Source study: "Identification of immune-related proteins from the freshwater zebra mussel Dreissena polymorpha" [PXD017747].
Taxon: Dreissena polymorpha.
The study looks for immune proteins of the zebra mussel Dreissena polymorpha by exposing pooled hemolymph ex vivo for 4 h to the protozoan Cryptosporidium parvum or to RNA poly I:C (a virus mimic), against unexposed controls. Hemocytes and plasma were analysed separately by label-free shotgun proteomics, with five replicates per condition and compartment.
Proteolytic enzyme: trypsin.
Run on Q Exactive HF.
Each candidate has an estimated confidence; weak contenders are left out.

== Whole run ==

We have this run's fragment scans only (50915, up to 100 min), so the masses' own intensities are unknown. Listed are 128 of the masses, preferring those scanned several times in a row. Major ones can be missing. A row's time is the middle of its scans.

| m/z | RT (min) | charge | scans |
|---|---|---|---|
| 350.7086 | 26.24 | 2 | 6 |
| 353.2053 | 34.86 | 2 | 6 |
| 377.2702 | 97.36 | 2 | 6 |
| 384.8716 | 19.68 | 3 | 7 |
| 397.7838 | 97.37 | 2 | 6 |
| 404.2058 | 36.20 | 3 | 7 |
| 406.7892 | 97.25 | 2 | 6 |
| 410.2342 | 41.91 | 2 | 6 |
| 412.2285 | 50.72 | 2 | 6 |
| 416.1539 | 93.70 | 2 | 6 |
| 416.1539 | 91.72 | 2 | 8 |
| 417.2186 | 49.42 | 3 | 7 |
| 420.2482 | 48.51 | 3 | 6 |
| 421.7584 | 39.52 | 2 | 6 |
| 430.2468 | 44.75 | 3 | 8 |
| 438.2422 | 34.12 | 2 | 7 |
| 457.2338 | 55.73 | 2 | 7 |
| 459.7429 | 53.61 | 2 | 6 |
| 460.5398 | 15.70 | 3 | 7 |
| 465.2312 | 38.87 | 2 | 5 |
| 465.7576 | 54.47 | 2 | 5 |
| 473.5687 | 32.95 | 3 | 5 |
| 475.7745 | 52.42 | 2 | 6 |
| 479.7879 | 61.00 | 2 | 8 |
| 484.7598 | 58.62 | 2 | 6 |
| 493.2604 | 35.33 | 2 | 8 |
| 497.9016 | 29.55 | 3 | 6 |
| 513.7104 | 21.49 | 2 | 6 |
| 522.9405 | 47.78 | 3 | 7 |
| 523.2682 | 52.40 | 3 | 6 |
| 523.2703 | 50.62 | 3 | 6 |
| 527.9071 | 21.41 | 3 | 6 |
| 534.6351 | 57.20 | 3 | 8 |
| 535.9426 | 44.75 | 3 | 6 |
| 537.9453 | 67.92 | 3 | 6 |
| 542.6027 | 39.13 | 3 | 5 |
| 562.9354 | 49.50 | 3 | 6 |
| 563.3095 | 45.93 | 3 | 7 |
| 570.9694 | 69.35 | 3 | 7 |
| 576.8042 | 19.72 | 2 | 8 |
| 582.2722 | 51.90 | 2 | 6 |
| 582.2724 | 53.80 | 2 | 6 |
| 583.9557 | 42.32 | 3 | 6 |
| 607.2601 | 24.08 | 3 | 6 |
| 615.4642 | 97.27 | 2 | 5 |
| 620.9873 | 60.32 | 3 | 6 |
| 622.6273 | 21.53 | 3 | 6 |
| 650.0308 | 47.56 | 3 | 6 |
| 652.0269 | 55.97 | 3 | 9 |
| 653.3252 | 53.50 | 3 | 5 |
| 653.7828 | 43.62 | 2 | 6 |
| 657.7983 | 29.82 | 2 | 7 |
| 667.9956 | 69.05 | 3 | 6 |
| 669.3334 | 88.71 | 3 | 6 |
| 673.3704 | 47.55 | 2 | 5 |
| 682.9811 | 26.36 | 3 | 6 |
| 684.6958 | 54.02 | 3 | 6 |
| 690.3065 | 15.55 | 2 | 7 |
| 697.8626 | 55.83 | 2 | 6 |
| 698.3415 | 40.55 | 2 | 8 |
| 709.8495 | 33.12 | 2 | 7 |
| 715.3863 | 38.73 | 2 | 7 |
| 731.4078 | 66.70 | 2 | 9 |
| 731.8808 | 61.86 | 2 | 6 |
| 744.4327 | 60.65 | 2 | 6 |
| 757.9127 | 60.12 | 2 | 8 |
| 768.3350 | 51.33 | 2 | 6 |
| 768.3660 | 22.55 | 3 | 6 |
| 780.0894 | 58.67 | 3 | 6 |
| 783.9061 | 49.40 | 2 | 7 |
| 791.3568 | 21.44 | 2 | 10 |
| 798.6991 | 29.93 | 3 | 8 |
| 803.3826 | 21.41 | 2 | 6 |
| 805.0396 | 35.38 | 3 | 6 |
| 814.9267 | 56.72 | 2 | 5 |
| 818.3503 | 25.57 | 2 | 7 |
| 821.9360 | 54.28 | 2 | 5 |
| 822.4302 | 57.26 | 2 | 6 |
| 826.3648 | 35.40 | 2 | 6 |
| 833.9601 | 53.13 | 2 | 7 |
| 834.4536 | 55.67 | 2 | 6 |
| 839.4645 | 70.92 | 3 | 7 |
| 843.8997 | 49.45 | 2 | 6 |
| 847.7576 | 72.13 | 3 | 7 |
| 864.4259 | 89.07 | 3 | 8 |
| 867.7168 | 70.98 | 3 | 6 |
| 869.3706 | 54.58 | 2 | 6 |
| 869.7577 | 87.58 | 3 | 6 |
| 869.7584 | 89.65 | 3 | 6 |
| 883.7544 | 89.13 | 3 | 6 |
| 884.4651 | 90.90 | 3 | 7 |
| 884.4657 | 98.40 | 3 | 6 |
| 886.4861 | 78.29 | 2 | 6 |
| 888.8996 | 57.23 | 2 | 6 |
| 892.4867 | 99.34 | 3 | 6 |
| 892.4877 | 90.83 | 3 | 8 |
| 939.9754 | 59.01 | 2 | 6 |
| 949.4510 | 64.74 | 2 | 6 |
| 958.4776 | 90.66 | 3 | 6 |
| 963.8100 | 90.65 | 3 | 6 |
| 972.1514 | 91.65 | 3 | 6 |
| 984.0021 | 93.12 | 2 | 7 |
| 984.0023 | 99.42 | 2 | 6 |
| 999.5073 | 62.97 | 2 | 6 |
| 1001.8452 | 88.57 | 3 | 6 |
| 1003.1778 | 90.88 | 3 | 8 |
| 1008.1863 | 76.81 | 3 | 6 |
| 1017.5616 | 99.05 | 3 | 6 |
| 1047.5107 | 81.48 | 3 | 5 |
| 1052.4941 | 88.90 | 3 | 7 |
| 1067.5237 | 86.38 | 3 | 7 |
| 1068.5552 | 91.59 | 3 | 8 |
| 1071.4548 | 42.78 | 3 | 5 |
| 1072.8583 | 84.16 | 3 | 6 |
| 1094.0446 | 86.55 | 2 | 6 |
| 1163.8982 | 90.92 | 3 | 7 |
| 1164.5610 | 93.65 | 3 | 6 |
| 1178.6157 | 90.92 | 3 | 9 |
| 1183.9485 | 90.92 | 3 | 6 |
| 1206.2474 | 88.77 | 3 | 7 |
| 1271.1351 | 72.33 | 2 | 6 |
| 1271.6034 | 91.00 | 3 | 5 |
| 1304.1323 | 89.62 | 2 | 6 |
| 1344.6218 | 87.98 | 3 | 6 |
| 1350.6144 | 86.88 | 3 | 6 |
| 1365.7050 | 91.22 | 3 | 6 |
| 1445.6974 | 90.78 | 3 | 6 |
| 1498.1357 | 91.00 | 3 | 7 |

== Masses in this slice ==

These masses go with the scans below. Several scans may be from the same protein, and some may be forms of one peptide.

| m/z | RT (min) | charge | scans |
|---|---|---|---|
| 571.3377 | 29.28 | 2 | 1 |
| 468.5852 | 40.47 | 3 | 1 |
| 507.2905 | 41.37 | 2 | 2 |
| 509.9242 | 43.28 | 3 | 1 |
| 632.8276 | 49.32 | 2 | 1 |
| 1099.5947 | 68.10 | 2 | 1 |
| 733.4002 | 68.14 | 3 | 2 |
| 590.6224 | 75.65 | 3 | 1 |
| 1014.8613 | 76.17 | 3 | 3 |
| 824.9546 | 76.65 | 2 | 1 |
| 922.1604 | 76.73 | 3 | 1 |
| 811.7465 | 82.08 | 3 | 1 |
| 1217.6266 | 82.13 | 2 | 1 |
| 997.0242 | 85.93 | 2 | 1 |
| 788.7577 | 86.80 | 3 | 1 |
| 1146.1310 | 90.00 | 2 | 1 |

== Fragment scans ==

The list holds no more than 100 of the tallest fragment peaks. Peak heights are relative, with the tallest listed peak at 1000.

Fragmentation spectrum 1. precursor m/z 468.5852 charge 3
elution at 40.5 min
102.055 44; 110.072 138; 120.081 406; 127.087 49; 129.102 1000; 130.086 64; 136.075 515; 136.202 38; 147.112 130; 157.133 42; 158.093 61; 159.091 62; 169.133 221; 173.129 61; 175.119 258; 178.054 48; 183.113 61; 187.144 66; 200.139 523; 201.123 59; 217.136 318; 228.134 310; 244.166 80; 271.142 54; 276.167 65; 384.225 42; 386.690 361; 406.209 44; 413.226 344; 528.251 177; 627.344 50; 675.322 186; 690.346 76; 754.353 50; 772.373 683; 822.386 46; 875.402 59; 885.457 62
Interpreted peaks:
m/z 175.119: y1 +R
m/z 276.167: y2 +T
m/z 413.226: y3 +H
m/z 528.251: y4 +D
m/z 675.322: y5 +F
m/z 772.373: y6 +P
m/z 386.690: y6(2+)
m/z 885.457: y7 +L
m/z 406.209: b3 +YKN
m/z 158.093: y1-NH3
m/z 200.139: internal NI-CO
m/z 228.134: internal NI
m/z 110.072: Imm-H
m/z 120.081: Imm-F
m/z 136.075: Imm-Y
Candidate: YKNILPFDHTR 98%
Protein: protein-tyrosine-phosphatase (DPMN_168460, A0A9D4IZN8)

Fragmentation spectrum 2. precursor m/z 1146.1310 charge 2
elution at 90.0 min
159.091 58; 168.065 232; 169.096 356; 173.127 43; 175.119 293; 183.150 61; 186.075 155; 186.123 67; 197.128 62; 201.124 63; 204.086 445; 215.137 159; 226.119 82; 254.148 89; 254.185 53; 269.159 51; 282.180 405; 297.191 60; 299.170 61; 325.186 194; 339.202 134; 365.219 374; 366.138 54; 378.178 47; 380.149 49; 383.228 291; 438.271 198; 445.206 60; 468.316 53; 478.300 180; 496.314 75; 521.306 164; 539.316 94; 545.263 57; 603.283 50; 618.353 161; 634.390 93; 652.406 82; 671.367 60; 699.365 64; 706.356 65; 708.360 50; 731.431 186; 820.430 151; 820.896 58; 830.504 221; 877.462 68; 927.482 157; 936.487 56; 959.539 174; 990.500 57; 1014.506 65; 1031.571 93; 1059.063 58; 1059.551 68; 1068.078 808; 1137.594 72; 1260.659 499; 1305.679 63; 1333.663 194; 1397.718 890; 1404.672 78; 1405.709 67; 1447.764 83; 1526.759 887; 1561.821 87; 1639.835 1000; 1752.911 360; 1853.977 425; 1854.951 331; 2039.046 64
Interpreted peaks:
m/z 175.119: y1 +R
m/z 618.353: y6
m/z 731.431: y7 +I
m/z 830.504: y8 +V
m/z 959.539: y9 +E
m/z 1260.659: y11 +DW
m/z 1397.718: y12 +H
m/z 699.365: y12(2+)
m/z 1526.759: y13 +E
m/z 1639.835: y14 +I
m/z 820.430: y14(2+)
m/z 1752.911: y15 +I
m/z 1853.977: y16 +T
m/z 927.482: y16(2+)
m/z 1068.078: y19(2+) +PAL
m/z 254.148: b3 +GVP
m/z 325.186: b4 +A
m/z 438.271: b5 +L
m/z 539.316: b6 +T
m/z 652.406: b7 +I
m/z 1031.571: b10 +IEH
m/z 1059.063: b20(2+)
m/z 1059.551: y19-NH3(2+)
m/z 521.306: b6-H2O
m/z 634.390: b7-H2O
m/z 297.191: a4
m/z 1137.594: prec-NH3(2+)
m/z 169.096: internal PA
m/z 197.128: internal VP
m/z 215.137: internal LT
m/z 282.180: internal PAL
m/z 383.228: internal PALT
m/z 496.314: internal PALTI
m/z 159.091: Imm-W
Candidate: GVPALTIIEHDWEVITSGVVR 90%
Protein: Carboxylic ester hydrolase (DPMN_140270, A0A9D4G7A5)

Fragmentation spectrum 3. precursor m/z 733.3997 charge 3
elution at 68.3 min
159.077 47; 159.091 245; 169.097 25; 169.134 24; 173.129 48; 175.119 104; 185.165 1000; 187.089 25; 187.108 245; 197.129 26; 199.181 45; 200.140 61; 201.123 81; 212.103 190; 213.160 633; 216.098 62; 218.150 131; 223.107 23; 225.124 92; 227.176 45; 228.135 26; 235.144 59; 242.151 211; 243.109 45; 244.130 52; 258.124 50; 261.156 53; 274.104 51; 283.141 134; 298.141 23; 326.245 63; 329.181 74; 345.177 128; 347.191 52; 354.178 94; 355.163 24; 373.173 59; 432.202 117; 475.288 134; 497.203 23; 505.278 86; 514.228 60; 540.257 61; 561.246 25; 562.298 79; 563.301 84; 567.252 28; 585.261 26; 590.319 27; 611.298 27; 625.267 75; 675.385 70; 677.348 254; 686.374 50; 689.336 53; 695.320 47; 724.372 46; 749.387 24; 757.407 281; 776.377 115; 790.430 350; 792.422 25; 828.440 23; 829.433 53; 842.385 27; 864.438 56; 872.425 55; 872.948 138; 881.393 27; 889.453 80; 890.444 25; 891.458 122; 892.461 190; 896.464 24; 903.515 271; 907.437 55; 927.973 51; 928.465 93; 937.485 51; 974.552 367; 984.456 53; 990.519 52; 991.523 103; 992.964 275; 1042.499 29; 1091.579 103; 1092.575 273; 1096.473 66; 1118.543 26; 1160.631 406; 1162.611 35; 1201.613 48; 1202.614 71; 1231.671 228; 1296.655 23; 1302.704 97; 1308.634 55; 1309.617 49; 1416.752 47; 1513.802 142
Interpreted peaks:
m/z 218.150: y2 +AK
m/z 347.191: y3 +E
m/z 475.288: y4 +K
m/z 590.319: y5 +D
m/z 677.348: y6 +S
m/z 790.430: y7 +L
m/z 903.515: y8 +I
m/z 974.552: y9 +A
m/z 1160.631: y10 +W
m/z 1231.671: y11 +A
m/z 1302.704: y12 +A
m/z 1416.752: y13 +N
m/z 1513.802: y14 +P
m/z 757.407: y14(2+)
m/z 829.433: y16(2+) +GS
m/z 872.948: y17(2+) +S
m/z 213.160: b2 +VI
m/z 326.245: b3 +L
m/z 200.140: y2-H2O
m/z 201.123: y2-NH3
m/z 329.181: y3-H2O
m/z 864.438: y17-NH3(2+)
m/z 927.973: y18-H2O(2+)
m/z 928.465: y18-NH3(2+)
m/z 185.165: a2
m/z 199.181: internal IL-CO
m/z 212.103: internal PN
m/z 216.098: internal QS
m/z 227.176: internal IL
m/z 242.151: internal LQ
m/z 244.130: internal DK
m/z 258.124: internal AW
m/z 283.141: internal PNA
m/z 354.178: internal PNAA
m/z 355.163: internal DKE-H2O
m/z 373.173: internal DKE
m/z 540.257: internal PNAAW
m/z 611.298: internal PNAAWA
m/z 159.091: Imm-W
Candidate: VILQSGSPNAAWAILSDKEAK 99%
Protein: Carboxylic ester hydrolase (DPMN_140270, A0A9D4G7A5)

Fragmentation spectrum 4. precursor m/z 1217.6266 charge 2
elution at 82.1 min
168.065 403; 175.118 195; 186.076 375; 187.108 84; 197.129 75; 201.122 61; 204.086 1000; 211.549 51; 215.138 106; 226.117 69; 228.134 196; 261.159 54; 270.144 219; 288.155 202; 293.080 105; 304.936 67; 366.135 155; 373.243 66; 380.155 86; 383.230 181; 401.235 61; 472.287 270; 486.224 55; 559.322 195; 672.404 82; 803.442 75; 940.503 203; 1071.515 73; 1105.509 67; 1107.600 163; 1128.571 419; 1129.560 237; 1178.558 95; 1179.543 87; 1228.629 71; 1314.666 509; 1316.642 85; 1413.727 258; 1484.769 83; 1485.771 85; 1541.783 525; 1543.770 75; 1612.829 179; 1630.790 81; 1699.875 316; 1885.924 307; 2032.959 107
Interpreted peaks:
m/z 175.118: y1 +R
m/z 472.287: y4 +PLS
m/z 559.322: y5 +S
m/z 672.404: y6 +L
m/z 803.442: y7 +M
m/z 940.503: y8 +H
m/z 1128.571: y10 +GM
m/z 1314.666: y12 +SV
m/z 1413.727: y13 +V
m/z 1484.769: y14 +A
m/z 1541.783: y15 +G
m/z 1612.829: y16 +A
m/z 1699.875: y17 +S
m/z 1885.924: y19 +GE
m/z 187.108: b2 +SV
m/z 288.155: b3 +T
m/z 401.235: b4 +L
m/z 1630.790: b17
m/z 270.144: b3-H2O
m/z 383.230: b4-H2O
m/z 373.243: a4
m/z 197.129: internal TL-H2O
m/z 201.122: internal VT
m/z 215.138: internal TL
m/z 228.134: internal GAV
m/z 261.159: internal LF
m/z 1485.771: y14 13C
Candidate: SVTLFGESAGAVSVGMHMLSPLSR via the M+1 peak 99%
Protein: Carboxylic ester hydrolase (DPMN_140270, A0A9D4G7A5)

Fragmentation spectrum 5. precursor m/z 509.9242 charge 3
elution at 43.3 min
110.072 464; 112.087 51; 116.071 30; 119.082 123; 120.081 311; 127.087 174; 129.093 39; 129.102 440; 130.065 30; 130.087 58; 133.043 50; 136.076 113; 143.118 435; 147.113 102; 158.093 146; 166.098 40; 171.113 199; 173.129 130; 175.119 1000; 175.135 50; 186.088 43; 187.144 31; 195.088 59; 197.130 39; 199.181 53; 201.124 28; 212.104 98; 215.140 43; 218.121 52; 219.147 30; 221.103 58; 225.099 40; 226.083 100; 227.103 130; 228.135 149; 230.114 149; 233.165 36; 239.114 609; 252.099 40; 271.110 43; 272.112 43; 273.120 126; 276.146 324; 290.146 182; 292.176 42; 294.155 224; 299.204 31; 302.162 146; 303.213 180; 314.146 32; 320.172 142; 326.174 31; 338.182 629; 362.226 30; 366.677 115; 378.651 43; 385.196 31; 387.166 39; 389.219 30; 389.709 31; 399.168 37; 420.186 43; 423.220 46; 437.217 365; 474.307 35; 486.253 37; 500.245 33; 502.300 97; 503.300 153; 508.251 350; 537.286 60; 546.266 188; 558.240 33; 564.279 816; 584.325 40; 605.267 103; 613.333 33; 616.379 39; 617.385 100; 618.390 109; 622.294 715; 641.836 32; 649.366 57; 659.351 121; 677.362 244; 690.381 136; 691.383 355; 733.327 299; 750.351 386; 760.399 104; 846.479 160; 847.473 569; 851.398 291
Interpreted peaks:
m/z 175.119: y1 +R
m/z 290.146: y2 +D
m/z 437.217: y3 +F
m/z 508.251: y4 +A
m/z 622.294: y5 +N
m/z 750.351: y6 +Q
m/z 851.398: y7 +T
m/z 239.114: b2 +HT
m/z 338.182: b3 +V
m/z 218.121: b4(2+) +P
m/z 564.279: b5 +E
m/z 677.362: b6 +I
m/z 389.709: b7(2+) +T
m/z 158.093: y1-NH3
m/z 273.120: y2-NH3
m/z 420.186: y3-NH3
m/z 605.267: y5-NH3
m/z 733.327: y6-NH3
m/z 366.677: y6-H2O(2+)
m/z 221.103: b2-H2O
m/z 320.172: b3-H2O
m/z 546.266: b5-H2O
m/z 659.351: b6-H2O
m/z 760.399: b7-H2O
m/z 649.366: a6
m/z 173.129: internal TV-CO
m/z 186.088: internal NA
m/z 187.144: internal IT-CO
m/z 197.130: internal VP
m/z 201.124: internal TV
m/z 212.104: internal TQ-H2O
m/z 215.140: internal IT
m/z 227.103: internal PE
m/z 230.114: internal TQ
m/z 314.146: internal QNA
m/z 326.174: internal VPE
m/z 110.072: Imm-H
m/z 112.087: Imm-R-NH3
m/z 120.081: Imm-F
Candidate: HTVPEITQNAFDR 99%
Protein: Carboxylic ester hydrolase (DPMN_140270, A0A9D4G7A5)

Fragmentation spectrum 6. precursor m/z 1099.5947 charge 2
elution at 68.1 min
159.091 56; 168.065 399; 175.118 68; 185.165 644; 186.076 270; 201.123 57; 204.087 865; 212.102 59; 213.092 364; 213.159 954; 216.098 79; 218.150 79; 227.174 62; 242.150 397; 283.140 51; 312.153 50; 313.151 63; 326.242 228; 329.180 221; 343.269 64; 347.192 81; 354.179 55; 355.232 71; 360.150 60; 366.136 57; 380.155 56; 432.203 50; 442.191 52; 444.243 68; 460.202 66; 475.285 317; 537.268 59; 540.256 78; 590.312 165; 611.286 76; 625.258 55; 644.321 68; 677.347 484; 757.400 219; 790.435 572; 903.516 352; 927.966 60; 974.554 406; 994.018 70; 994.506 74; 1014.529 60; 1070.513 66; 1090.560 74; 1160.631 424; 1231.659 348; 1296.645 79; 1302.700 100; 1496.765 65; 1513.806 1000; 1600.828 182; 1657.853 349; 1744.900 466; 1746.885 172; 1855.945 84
The same neutral mass as scan 3, at another charge and at about the same time. The peaks in common include scan 3's y7, y8, y9, y10, y11, y12, y14 and y14(2+).
Interpreted peaks:
m/z 218.150: y2 +AK
m/z 347.192: y3 +E
m/z 475.285: y4 +K
m/z 590.312: y5 +D
m/z 677.347: y6 +S
m/z 790.435: y7 +L
m/z 903.516: y8 +I
m/z 974.554: y9 +A
m/z 1160.631: y10 +W
m/z 1231.659: y11 +A
m/z 1302.700: y12 +A
m/z 1513.806: y14 +PN
m/z 757.400: y14(2+)
m/z 1600.828: y15 +S
m/z 1657.853: y16 +G
m/z 1744.900: y17 +S
m/z 213.159: b2 +VI
m/z 326.242: b3 +L
m/z 201.123: y2-NH3
m/z 329.180: y3-H2O
m/z 1496.765: y14-NH3
m/z 1855.945: y18-NH3
m/z 927.966: y18-H2O(2+)
m/z 185.165: a2
m/z 212.102: internal PN
m/z 216.098: internal QS
m/z 227.174: internal IL
m/z 242.150: internal LQ
m/z 283.140: internal PNA
m/z 354.179: internal PNAA
m/z 355.232: internal ILQ
m/z 360.150: internal QSGS
m/z 444.243: internal LSDK
m/z 460.202: internal SDKE
m/z 540.256: internal PNAAW
m/z 159.091: Imm-W
Candidate: VILQSGSPNAAWAILSDKEAK 99%
Protein: Carboxylic ester hydrolase (DPMN_140270, A0A9D4G7A5)

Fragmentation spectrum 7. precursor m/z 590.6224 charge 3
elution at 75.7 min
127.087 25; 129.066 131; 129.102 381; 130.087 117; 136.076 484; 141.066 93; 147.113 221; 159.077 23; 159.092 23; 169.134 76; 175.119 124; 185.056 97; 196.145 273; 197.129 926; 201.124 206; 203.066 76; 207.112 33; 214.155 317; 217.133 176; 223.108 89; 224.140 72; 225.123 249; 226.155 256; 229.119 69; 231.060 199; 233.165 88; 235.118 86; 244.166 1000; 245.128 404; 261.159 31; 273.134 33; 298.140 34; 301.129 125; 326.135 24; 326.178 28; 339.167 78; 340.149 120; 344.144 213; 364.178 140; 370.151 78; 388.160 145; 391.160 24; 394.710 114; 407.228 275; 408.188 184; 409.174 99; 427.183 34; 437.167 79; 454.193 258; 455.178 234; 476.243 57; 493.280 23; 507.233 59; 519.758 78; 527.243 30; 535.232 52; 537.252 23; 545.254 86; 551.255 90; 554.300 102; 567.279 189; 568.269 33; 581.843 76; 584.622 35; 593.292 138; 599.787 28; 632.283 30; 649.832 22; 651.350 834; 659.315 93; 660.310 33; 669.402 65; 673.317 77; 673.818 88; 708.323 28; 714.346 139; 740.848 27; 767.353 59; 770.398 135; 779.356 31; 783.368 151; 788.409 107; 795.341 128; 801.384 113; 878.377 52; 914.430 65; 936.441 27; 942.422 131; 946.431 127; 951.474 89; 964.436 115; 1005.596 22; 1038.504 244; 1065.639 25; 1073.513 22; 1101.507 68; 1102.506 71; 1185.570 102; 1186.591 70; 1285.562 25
Interpreted peaks:
m/z 147.113: y1 +K
m/z 244.166: y2 +P
m/z 407.228: y3 +Y
m/z 554.300: y4 +F
m/z 651.350: y5 +P
m/z 326.178: y5(2+)
m/z 788.409: y6 +H
m/z 394.710: y6(2+)
m/z 951.474: y7 +Y
m/z 476.243: y7(2+)
m/z 1038.504: y8 +S
m/z 519.758: y8(2+)
m/z 1185.570: y9 +F
m/z 593.292: y9(2+)
m/z 649.832: y10(2+) +L
m/z 129.102: y1-H2O
m/z 130.087: y1-NH3
m/z 226.155: y2-H2O
m/z 224.140: b2-H2O
m/z 225.123: b2-NH3
m/z 339.167: b3-H2O
m/z 340.149: b3-NH3
m/z 454.193: b4-H2O
m/z 455.178: b4-NH3
m/z 567.279: b5-H2O
m/z 568.269: b5-NH3
m/z 714.346: b6-H2O
m/z 801.384: b7-H2O
m/z 964.436: b8-H2O
m/z 1101.507: b9-H2O
m/z 551.255: b9-H2O(2+)
m/z 599.787: b10-H2O(2+)
m/z 673.317: b11-H2O(2+)
m/z 214.155: a2
m/z 584.622: prec-H2O(3+)
m/z 201.124: internal LD-CO
m/z 203.066: internal DD-CO
m/z 217.133: internal PF-CO
m/z 229.119: internal LD
m/z 231.060: internal DD
m/z 233.165: internal LF-CO
m/z 235.118: internal HP
m/z 245.128: internal PF
m/z 261.159: internal LF
m/z 273.134: internal YH-CO
m/z 301.129: internal YH
m/z 344.144: internal LDD
m/z 370.151: internal SYH-H2O
m/z 388.160: internal SYH
m/z 535.232: internal FSYH
m/z 545.254: internal YHPF
m/z 136.076: Imm-Y
m/z 673.818: b11-H2O(2+) 13C
m/z 1102.506: b9-H2O 13C
Candidate: QLDDLFSYHPFYPK 99%
Protein: a variant or close relative of Carboxylic ester hydrolase (DPMN_140270, A0A9D4G7A5)

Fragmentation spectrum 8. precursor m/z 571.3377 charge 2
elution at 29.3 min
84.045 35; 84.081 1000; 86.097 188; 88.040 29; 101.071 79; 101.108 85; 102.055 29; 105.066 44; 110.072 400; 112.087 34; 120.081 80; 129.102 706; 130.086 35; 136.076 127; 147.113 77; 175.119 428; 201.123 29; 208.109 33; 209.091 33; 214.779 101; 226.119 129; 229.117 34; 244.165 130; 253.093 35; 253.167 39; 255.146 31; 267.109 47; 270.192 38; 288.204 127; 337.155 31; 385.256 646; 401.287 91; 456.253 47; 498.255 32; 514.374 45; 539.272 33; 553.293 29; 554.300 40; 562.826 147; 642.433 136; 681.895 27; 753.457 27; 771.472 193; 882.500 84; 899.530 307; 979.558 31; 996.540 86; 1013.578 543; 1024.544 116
Interpreted peaks:
m/z 175.119: y1 +R
m/z 288.204: y2 +L
m/z 401.287: y3 +L
m/z 514.374: y4 +I
m/z 642.433: y5 +Q
m/z 771.472: y6 +E
m/z 899.530: y7 +Q
m/z 1013.578: y8 +N
m/z 270.192: y2-H2O
m/z 753.457: y6-H2O
m/z 882.500: y7-NH3
m/z 996.540: y8-NH3
m/z 226.119: b2-NH3
m/z 101.108: a1
m/z 562.826: prec-NH3(2+)
m/z 84.045: Imm-E-H2O
m/z 84.081: Imm-K-NH3
m/z 86.097: Imm-L/I
m/z 101.071: Imm-Q
m/z 102.055: Imm-E
m/z 112.087: Imm-R-NH3
Candidate: KNQEQILLR 99%
Protein: Uncharacterized protein (DPMN_172585, A0A9D4E3Y1)

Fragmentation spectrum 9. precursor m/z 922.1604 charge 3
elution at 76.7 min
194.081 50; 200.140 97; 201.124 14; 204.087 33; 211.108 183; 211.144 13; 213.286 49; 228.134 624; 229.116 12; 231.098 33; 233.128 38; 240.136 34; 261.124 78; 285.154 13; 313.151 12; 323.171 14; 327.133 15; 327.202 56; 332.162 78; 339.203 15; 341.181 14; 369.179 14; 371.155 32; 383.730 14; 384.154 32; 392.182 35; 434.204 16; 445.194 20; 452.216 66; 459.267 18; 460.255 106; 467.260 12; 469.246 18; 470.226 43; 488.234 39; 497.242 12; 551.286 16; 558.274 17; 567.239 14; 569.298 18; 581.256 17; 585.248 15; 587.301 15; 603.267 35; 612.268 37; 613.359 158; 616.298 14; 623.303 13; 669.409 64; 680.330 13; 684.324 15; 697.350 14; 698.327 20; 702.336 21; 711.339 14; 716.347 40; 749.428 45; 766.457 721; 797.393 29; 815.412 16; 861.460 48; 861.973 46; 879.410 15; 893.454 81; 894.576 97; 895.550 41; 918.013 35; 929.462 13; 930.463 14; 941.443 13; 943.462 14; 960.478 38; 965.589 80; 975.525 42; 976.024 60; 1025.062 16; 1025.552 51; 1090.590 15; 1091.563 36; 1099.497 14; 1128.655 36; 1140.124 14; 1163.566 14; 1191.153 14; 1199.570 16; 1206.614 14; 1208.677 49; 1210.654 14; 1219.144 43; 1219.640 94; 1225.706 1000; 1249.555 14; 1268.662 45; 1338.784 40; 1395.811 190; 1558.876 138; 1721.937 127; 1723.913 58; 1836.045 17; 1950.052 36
Interpreted peaks:
m/z 459.267: y4
m/z 669.409: y6 +PL
m/z 766.457: y7 +P
m/z 383.730: y7(2+)
m/z 965.589: y9 +AK
m/z 1128.655: y10 +Y
m/z 1225.706: y11 +P
m/z 613.359: y11(2+)
m/z 1338.784: y12 +I
m/z 1395.811: y13 +G
m/z 1558.876: y14 +Y
m/z 1721.937: y15 +Y
m/z 918.013: y16(2+) +I
m/z 1950.052: y17 +D
m/z 975.525: y17(2+)
m/z 1025.062: y18(2+) +V
m/z 1219.144: y22(2+)
m/z 1268.662: y23(2+) +V
m/z 228.134: b2 +VQ
m/z 327.202: b3 +V
m/z 929.462: b9
m/z 749.428: y7-NH3
m/z 1208.677: y11-NH3
m/z 211.108: b2-NH3
m/z 467.260: b5-H2O
m/z 569.298: b6-NH3
m/z 697.350: b7-H2O
m/z 698.327: b7-NH3
m/z 200.140: a2
m/z 211.144: internal IP
m/z 231.098: internal TE
m/z 233.128: internal PY-CO
m/z 261.124: internal PY
m/z 285.154: internal QVG
m/z 327.133: internal YY
m/z 332.162: internal PYA
m/z 384.154: internal YYG
m/z 392.182: internal DIY
m/z 445.194: internal TEVD
m/z 460.255: internal PYAK
m/z 497.242: internal IYYG
m/z 930.463: b9 13C
m/z 976.024: y17(2+) 13C
m/z 1219.640: y22(2+) 13C
Candidate: VQVGTTEVDIYYGIPYAKPPLGNLR via the M+1 peak 90%
Protein: Carboxylic ester hydrolase (DPMN_140270, A0A9D4G7A5)

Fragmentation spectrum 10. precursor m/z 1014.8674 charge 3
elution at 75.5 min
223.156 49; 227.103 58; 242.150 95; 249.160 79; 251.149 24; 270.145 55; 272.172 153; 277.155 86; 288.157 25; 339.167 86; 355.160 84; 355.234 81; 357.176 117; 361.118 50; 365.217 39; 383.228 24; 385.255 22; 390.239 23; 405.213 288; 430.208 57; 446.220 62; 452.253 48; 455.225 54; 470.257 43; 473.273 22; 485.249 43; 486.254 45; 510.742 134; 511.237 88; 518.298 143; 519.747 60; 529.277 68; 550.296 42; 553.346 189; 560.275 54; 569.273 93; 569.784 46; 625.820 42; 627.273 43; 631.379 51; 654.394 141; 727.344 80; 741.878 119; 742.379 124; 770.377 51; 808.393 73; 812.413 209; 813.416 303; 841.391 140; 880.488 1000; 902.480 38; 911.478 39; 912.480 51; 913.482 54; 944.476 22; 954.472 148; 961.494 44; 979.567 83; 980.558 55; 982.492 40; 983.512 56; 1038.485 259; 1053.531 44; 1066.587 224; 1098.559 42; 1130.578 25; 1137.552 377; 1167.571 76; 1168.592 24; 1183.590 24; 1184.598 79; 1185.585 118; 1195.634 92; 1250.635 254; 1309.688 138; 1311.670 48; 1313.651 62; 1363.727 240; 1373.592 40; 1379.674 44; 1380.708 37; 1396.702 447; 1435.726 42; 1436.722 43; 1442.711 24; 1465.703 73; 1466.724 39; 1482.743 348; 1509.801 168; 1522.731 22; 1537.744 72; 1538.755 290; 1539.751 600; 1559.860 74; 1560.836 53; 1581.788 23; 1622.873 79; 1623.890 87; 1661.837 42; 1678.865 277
Interpreted peaks:
m/z 983.512: b8
m/z 1168.592: y19-NH3(2+)
m/z 405.213: b7-H2O(2+)
m/z 961.494: b16-NH3(2+)
m/z 1250.635: b21-NH3(2+)
Candidate: PTHRPTHRPTEHRPTHRPTHSLTHR 30%; alternatively LQTNPNAGNINIIADLYAEVIGVLC[Carbamidomethyl]LSR via the M+1 peak 10%; alternatively anything else 60%

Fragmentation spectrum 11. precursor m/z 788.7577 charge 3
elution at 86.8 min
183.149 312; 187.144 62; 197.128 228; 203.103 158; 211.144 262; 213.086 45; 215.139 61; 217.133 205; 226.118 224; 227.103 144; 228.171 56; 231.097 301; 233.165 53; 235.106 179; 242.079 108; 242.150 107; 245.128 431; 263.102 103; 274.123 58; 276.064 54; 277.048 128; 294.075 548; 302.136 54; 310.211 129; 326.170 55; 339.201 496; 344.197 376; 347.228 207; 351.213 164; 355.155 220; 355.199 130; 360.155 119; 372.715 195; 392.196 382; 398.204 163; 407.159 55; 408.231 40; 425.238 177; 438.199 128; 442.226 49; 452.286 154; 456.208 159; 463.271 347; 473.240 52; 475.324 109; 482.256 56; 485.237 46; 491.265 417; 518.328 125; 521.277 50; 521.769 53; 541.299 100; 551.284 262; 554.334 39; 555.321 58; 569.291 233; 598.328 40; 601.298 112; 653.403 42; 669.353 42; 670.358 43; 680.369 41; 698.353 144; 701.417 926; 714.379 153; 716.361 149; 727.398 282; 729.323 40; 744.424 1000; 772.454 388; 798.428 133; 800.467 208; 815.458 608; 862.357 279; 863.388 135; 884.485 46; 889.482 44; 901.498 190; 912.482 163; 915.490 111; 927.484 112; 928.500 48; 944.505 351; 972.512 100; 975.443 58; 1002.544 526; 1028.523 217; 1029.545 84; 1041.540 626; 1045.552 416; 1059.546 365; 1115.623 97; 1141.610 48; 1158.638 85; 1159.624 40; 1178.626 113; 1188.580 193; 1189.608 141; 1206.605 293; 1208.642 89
Interpreted peaks:
m/z 347.228: y3 +SIK
m/z 518.328: y4 +K[Carbamyl]
m/z 744.424: y6 +PE
m/z 372.715: y6(2+)
m/z 815.458: y7 +A
m/z 408.231: y7(2+)
m/z 944.505: y8 +E
m/z 1045.552: y9 +T
m/z 1158.638: y10 +L
m/z 245.128: b2 +FP
m/z 392.196: b3 +F
m/z 491.265: b4 +V
m/z 800.467: b7 +PIV
m/z 915.490: b8 +D
m/z 972.512: b9 +G
m/z 1059.546: b10 +S
m/z 1206.605: b11 +F
m/z 727.398: y6-NH3
m/z 798.428: y7-NH3
m/z 927.484: y8-NH3
m/z 1028.523: y9-NH3
m/z 1141.610: y10-NH3
m/z 928.500: y17-H2O(2+)
m/z 1041.540: b10-H2O
m/z 217.133: a2
m/z 463.271: a4
m/z 1178.626: a11
m/z 302.136: internal TEA
m/z 310.211: internal VPI
m/z 344.197: internal PFV
m/z 398.204: internal PEK[Carbamyl]
m/z 425.238: internal PIVD
m/z 482.256: internal PIVDG
m/z 485.237: internal PEK[Carbamyl]S
m/z 554.334: internal PFVPI
m/z 569.291: internal PIVDGS
m/z 653.403: internal PFVPIV
Candidate: FPFVPIVDGSFLTEAPEK[Carbamyl]SIK 85%; alternatively FPFVPIVDGSFLTEAPEK[Carbamyl]SLK 5%
Protein: Carboxylic ester hydrolase (DPMN_140270, A0A9D4G7A5)

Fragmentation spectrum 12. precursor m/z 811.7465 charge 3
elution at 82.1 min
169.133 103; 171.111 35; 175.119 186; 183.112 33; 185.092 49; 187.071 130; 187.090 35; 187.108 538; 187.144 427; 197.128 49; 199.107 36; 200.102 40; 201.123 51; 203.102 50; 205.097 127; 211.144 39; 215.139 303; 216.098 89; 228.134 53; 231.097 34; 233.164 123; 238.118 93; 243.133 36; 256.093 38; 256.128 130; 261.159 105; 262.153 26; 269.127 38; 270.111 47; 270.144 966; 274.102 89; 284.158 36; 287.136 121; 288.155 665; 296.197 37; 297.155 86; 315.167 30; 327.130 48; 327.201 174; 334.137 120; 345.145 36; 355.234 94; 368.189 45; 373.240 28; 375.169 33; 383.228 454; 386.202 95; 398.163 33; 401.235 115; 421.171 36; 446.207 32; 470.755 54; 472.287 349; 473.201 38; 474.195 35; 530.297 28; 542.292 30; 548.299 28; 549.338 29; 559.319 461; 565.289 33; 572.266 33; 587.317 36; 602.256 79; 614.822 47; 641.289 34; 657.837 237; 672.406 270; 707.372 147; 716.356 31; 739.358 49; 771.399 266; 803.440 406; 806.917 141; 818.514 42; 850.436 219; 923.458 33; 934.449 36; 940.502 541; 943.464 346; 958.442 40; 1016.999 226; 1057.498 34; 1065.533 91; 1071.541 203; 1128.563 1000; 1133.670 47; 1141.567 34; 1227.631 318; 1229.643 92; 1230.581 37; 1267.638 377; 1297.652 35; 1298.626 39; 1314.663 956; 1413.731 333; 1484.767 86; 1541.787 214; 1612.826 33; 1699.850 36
Interpreted peaks:
m/z 175.119: y1 +R
m/z 262.153: y2 +S
m/z 472.287: y4 +PL
m/z 559.319: y5 +S
m/z 672.406: y6 +L
m/z 803.440: y7 +M
m/z 940.502: y8 +H
m/z 470.755: y8(2+)
m/z 1071.541: y9 +M
m/z 1128.563: y10 +G
m/z 1227.631: y11 +V
m/z 1314.663: y12 +S
m/z 657.837: y12(2+)
m/z 1413.731: y13 +V
m/z 707.372: y13(2+)
m/z 1484.767: y14 +A
m/z 1541.787: y15 +G
m/z 771.399: y15(2+)
m/z 1612.826: y16 +A
m/z 806.917: y16(2+)
m/z 1699.850: y17 +S
m/z 850.436: y17(2+)
m/z 943.464: y19(2+) +GE
m/z 1016.999: y20(2+) +F
m/z 187.108: b2 +SV
m/z 288.155: b3 +T
m/z 401.235: b4 +L
m/z 228.134: y4-NH3(2+)
m/z 542.292: y5-NH3
m/z 270.144: b3-H2O
m/z 383.228: b4-H2O
m/z 530.297: b5-H2O
m/z 587.317: b6-H2O
m/z 716.356: b7-H2O
m/z 171.111: internal AV
m/z 183.112: internal VT-H2O
m/z 185.092: internal SP
m/z 187.071: internal GE
m/z 187.144: internal TL-CO
m/z 197.128: internal TL-H2O
m/z 200.102: internal AGA
m/z 201.123: internal VT
m/z 205.097: internal FG
m/z 211.144: internal PL
m/z 215.139: internal TL
m/z 216.098: internal SAG
m/z 233.164: internal LF-CO
m/z 256.093: internal GES-H2O
m/z 261.159: internal LF
m/z 274.102: internal GES
m/z 287.136: internal SAGA
m/z 315.167: internal GAVS
m/z 334.137: internal FGE
m/z 375.169: internal SVGM
m/z 421.171: internal FGES
Candidate: SVTLFGESAGAVSVGMHMLSPLSR 99%
Protein: Carboxylic ester hydrolase (DPMN_140270, A0A9D4G7A5)

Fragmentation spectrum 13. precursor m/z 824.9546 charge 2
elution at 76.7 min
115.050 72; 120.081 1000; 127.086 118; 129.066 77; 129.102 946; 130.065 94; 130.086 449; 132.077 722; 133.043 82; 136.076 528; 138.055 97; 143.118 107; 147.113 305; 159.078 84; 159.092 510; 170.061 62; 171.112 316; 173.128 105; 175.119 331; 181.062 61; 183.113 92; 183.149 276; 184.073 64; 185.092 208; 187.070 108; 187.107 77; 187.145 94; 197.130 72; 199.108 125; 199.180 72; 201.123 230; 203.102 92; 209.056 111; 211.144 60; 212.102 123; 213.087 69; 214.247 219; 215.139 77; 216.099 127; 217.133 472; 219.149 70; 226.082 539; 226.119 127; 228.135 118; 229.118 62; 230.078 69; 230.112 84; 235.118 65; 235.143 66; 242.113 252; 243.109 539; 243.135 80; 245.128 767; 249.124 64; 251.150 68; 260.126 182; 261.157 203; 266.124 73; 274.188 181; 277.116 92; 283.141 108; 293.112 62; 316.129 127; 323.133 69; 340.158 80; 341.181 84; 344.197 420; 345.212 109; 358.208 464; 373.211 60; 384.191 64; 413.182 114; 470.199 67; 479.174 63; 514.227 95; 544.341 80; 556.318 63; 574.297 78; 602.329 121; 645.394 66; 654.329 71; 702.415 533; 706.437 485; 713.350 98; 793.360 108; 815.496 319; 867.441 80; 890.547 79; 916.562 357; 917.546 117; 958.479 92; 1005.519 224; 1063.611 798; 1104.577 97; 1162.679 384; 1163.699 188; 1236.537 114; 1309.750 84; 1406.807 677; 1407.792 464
Interpreted peaks:
m/z 147.113: y1 +K
m/z 544.341: y5
m/z 645.394: y6 +T
m/z 702.415: y7 +G
m/z 815.496: y8 +L
m/z 1063.611: y10 +FT
m/z 1162.679: y11 +V
m/z 1309.750: y12 +F
m/z 1406.807: y13 +P
m/z 243.109: b2 +NQ
m/z 340.158: b3 +P
m/z 129.102: y1-H2O
m/z 130.086: y1-NH3
m/z 226.082: b2-NH3
m/z 323.133: b3-NH3
m/z 470.199: b4-NH3
m/z 216.099: internal GTG
m/z 344.197: internal PFV
m/z 120.081: Imm-F
Candidate: NQPFVFTLGTGQVIK 99%
Protein: peptidylprolyl isomerase (DPMN_095461, A0A9D4L7M0)

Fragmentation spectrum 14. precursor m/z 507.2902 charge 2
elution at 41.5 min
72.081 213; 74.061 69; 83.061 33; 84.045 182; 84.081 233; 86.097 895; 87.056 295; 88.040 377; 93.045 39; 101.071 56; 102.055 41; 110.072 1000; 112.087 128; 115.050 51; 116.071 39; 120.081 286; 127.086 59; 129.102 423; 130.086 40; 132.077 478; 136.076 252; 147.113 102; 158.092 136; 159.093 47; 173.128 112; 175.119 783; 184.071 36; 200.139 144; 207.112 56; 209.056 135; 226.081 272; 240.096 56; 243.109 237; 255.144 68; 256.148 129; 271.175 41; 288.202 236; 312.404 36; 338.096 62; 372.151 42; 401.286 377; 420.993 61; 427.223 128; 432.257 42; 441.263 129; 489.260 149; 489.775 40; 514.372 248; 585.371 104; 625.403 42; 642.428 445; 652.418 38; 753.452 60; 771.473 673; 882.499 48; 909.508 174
Relative to scan 8, the neutral mass is about 128.10 Da lighter. Shared peaks include that scan's y1, y2, y3, y4, y5 and y6.
Interpreted peaks:
m/z 175.119: y1 +R
m/z 288.202: y2 +L
m/z 401.286: y3 +L
m/z 514.372: y4 +I
m/z 642.428: y5 +Q
m/z 771.473: y6 +E
m/z 243.109: b2 +NQ
m/z 372.151: b3 +E
m/z 158.092: y1-NH3
m/z 271.175: y2-NH3
m/z 625.403: y5-NH3
m/z 882.499: y7-NH3
m/z 441.263: y7-H2O(2+)
m/z 226.081: b2-NH3
m/z 87.056: a1
m/z 84.045: Imm-E-H2O
m/z 86.097: Imm-L/I
m/z 101.071: Imm-Q
m/z 102.055: Imm-E
m/z 112.087: Imm-R-NH3
Candidate: NQEQILLR 98%
Protein: Uncharacterized protein (DPMN_172585, A0A9D4E3Y1)

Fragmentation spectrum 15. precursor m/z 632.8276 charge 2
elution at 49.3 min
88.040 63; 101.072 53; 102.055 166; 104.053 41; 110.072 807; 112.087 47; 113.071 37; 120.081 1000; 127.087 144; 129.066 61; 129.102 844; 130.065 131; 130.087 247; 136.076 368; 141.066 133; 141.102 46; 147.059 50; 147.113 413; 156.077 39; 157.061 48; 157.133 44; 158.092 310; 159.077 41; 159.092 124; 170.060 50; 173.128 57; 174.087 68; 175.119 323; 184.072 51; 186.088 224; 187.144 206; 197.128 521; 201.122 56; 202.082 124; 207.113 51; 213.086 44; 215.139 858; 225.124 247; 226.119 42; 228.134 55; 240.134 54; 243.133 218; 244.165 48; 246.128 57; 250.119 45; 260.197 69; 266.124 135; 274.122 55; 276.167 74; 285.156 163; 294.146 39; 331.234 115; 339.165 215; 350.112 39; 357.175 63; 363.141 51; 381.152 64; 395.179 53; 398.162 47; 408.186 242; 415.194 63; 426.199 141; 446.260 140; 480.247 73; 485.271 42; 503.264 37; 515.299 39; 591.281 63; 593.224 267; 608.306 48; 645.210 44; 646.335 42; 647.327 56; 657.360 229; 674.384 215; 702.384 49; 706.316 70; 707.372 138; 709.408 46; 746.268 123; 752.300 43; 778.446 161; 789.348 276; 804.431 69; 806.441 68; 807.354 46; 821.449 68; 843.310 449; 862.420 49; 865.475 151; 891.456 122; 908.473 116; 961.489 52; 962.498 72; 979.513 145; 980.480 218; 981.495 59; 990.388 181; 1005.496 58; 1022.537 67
Interpreted peaks:
m/z 147.113: y1 +K
m/z 260.197: y2 +I
m/z 331.234: y3 +A
m/z 446.260: y4 +D
m/z 674.384: y6 +GK[Carbamyl]
m/z 821.449: y7 +F
m/z 908.473: y8 +S
m/z 1022.537: y9 +N
m/z 243.133: b2 +EL
m/z 357.175: b3 +N
m/z 591.281: b5 +SF
m/z 129.102: y1-H2O
m/z 130.087: y1-NH3
m/z 657.360: y6-NH3
m/z 804.431: y7-NH3
m/z 891.456: y8-NH3
m/z 1005.496: y9-NH3
m/z 225.124: b2-H2O
m/z 339.165: b3-H2O
m/z 426.199: b4-H2O
m/z 102.055: a1
m/z 215.139: a2
m/z 415.194: internal GK[Carbamyl]DA
m/z 88.040: Imm-D
m/z 120.081: Imm-F
Candidate: ELNSFGK[Carbamyl]DAIK 90%
Protein: Carboxylic ester hydrolase (DPMN_140270, A0A9D4G7A5)

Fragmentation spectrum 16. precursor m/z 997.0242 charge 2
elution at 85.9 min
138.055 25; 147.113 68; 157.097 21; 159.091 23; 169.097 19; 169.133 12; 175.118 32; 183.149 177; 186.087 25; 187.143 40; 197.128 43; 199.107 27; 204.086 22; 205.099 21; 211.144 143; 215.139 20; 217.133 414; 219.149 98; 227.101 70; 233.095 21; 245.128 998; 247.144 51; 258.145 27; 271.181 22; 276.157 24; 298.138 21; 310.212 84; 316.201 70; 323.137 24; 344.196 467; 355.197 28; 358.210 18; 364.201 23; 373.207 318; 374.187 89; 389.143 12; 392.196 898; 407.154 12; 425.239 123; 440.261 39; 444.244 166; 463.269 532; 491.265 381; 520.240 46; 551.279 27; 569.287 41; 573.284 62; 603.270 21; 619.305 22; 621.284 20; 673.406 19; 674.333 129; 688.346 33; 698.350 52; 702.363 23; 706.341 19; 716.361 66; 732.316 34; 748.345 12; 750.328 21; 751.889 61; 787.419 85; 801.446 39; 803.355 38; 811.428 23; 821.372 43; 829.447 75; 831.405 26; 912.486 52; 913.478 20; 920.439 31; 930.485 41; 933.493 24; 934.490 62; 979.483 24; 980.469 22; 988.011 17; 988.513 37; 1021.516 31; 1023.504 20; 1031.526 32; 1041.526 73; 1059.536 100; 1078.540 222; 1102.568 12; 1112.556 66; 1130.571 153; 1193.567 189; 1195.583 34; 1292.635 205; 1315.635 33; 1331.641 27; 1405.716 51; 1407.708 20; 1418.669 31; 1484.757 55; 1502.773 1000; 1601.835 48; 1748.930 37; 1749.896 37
Compared with scan 11, the neutral mass is about 371.22 Da lighter. The peaks in common include that scan's b2, b3 and b4. Moved by the same mass: scan 11's y4 to 147.113 (y1 here), y6 to 373.207 (y3 here), y7 to 444.244 (y4 here), y8 to 573.284 (y5 here), y9 to 674.333 (y6 here).
Interpreted peaks:
m/z 147.113: y1 +K
m/z 276.157: y2 +E
m/z 373.207: y3 +P
m/z 444.244: y4 +A
m/z 573.284: y5 +E
m/z 674.333: y6 +T
m/z 787.419: y7 +L
m/z 934.490: y8 +F
m/z 1021.516: y9 +S
m/z 1078.540: y10 +G
m/z 1193.567: y11 +D
m/z 1292.635: y12 +V
m/z 1405.716: y13 +I
m/z 1502.773: y14 +P
m/z 751.889: y14(2+)
m/z 1601.835: y15 +V
m/z 245.128: b2 +FP
m/z 392.196: b3 +F
m/z 491.265: b4 +V
m/z 258.145: y2-H2O
m/z 355.197: y3-H2O
m/z 1484.757: y14-H2O
m/z 374.187: b3-H2O
m/z 217.133: a2
m/z 364.201: a3
m/z 463.269: a4
m/z 988.011: prec-H2O(2+)
m/z 988.513: prec-NH3(2+)
m/z 169.097: internal AP
m/z 169.133: internal VP-CO
m/z 183.149: internal PI-CO
m/z 187.143: internal LT-CO
m/z 197.128: internal VP
m/z 199.107: internal PE-CO
m/z 211.144: internal PI
m/z 215.139: internal LT
m/z 219.149: internal FV-CO
m/z 227.101: internal PE
m/z 247.144: internal FV
m/z 298.138: internal EAP
m/z 310.212: internal VPI
m/z 344.196: internal PFV
m/z 407.154: internal DGSF
m/z 425.239: internal PIVD
Candidate: FPFVPIVDGSFLTEAPEK 99%
Protein: Carboxylic ester hydrolase (DPMN_140270, A0A9D4G7A5)

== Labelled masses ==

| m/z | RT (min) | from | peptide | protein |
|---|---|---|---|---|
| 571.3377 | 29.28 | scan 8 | KNQEQILLR | Uncharacterized protein (A0A9D4E3Y1) |
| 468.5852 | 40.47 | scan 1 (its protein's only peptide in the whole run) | YKNILPFDHTR | protein-tyrosine-phosphatase (A0A9D4IZN8) (rests on one peptide) |
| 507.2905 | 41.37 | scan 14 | NQEQILLR | Uncharacterized protein (A0A9D4E3Y1) |
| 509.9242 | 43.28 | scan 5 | HTVPEITQNAFDR | Carboxylic ester hydrolase (A0A9D4G7A5) |
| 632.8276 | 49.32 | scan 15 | ELNSFGK[Carbamyl]DAIK | Carboxylic ester hydrolase (A0A9D4G7A5) |
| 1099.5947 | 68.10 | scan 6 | VILQSGSPNAAWAILSDKEAK | Carboxylic ester hydrolase (A0A9D4G7A5) |
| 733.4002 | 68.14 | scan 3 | VILQSGSPNAAWAILSDKEAK | Carboxylic ester hydrolase (A0A9D4G7A5) |
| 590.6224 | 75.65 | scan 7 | QLDDLFSYHPFYPK | a variant or close relative of Carboxylic ester hydrolase (A0A9D4G7A5) |
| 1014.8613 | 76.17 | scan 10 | PTHRPTHRPTEHRPTHRPTHSLTHR (only a guess) | - |
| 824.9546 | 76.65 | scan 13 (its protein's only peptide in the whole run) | NQPFVFTLGTGQVIK | peptidylprolyl isomerase (A0A9D4L7M0) (rests on one peptide) |
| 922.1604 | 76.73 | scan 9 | VQVGTTEVDIYYGIPYAKPPLGNLR via the M+1 peak | Carboxylic ester hydrolase (A0A9D4G7A5) |
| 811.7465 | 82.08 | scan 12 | SVTLFGESAGAVSVGMHMLSPLSR | Carboxylic ester hydrolase (A0A9D4G7A5) |
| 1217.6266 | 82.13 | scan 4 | SVTLFGESAGAVSVGMHMLSPLSR via the M+1 peak | Carboxylic ester hydrolase (A0A9D4G7A5) |
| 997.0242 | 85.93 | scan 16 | FPFVPIVDGSFLTEAPEK | Carboxylic ester hydrolase (A0A9D4G7A5) |
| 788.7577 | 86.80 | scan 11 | FPFVPIVDGSFLTEAPEK[Carbamyl]SIK | Carboxylic ester hydrolase (A0A9D4G7A5) |
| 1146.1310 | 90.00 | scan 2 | GVPALTIIEHDWEVITSGVVR | Carboxylic ester hydrolase (A0A9D4G7A5) |

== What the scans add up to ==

- Scans 2, 3, 4, 5, 6, 7, 9, 11, 12, 15 and 16: 9 peptides of Carboxylic ester hydrolase (DPMN_140270, A0A9D4G7A5) or of its close relatives.
- Scans 8 and 14: 2 peptides of Uncharacterized protein (DPMN_172585, A0A9D4E3Y1). These scans cover residues 130-138 of its 183 residues.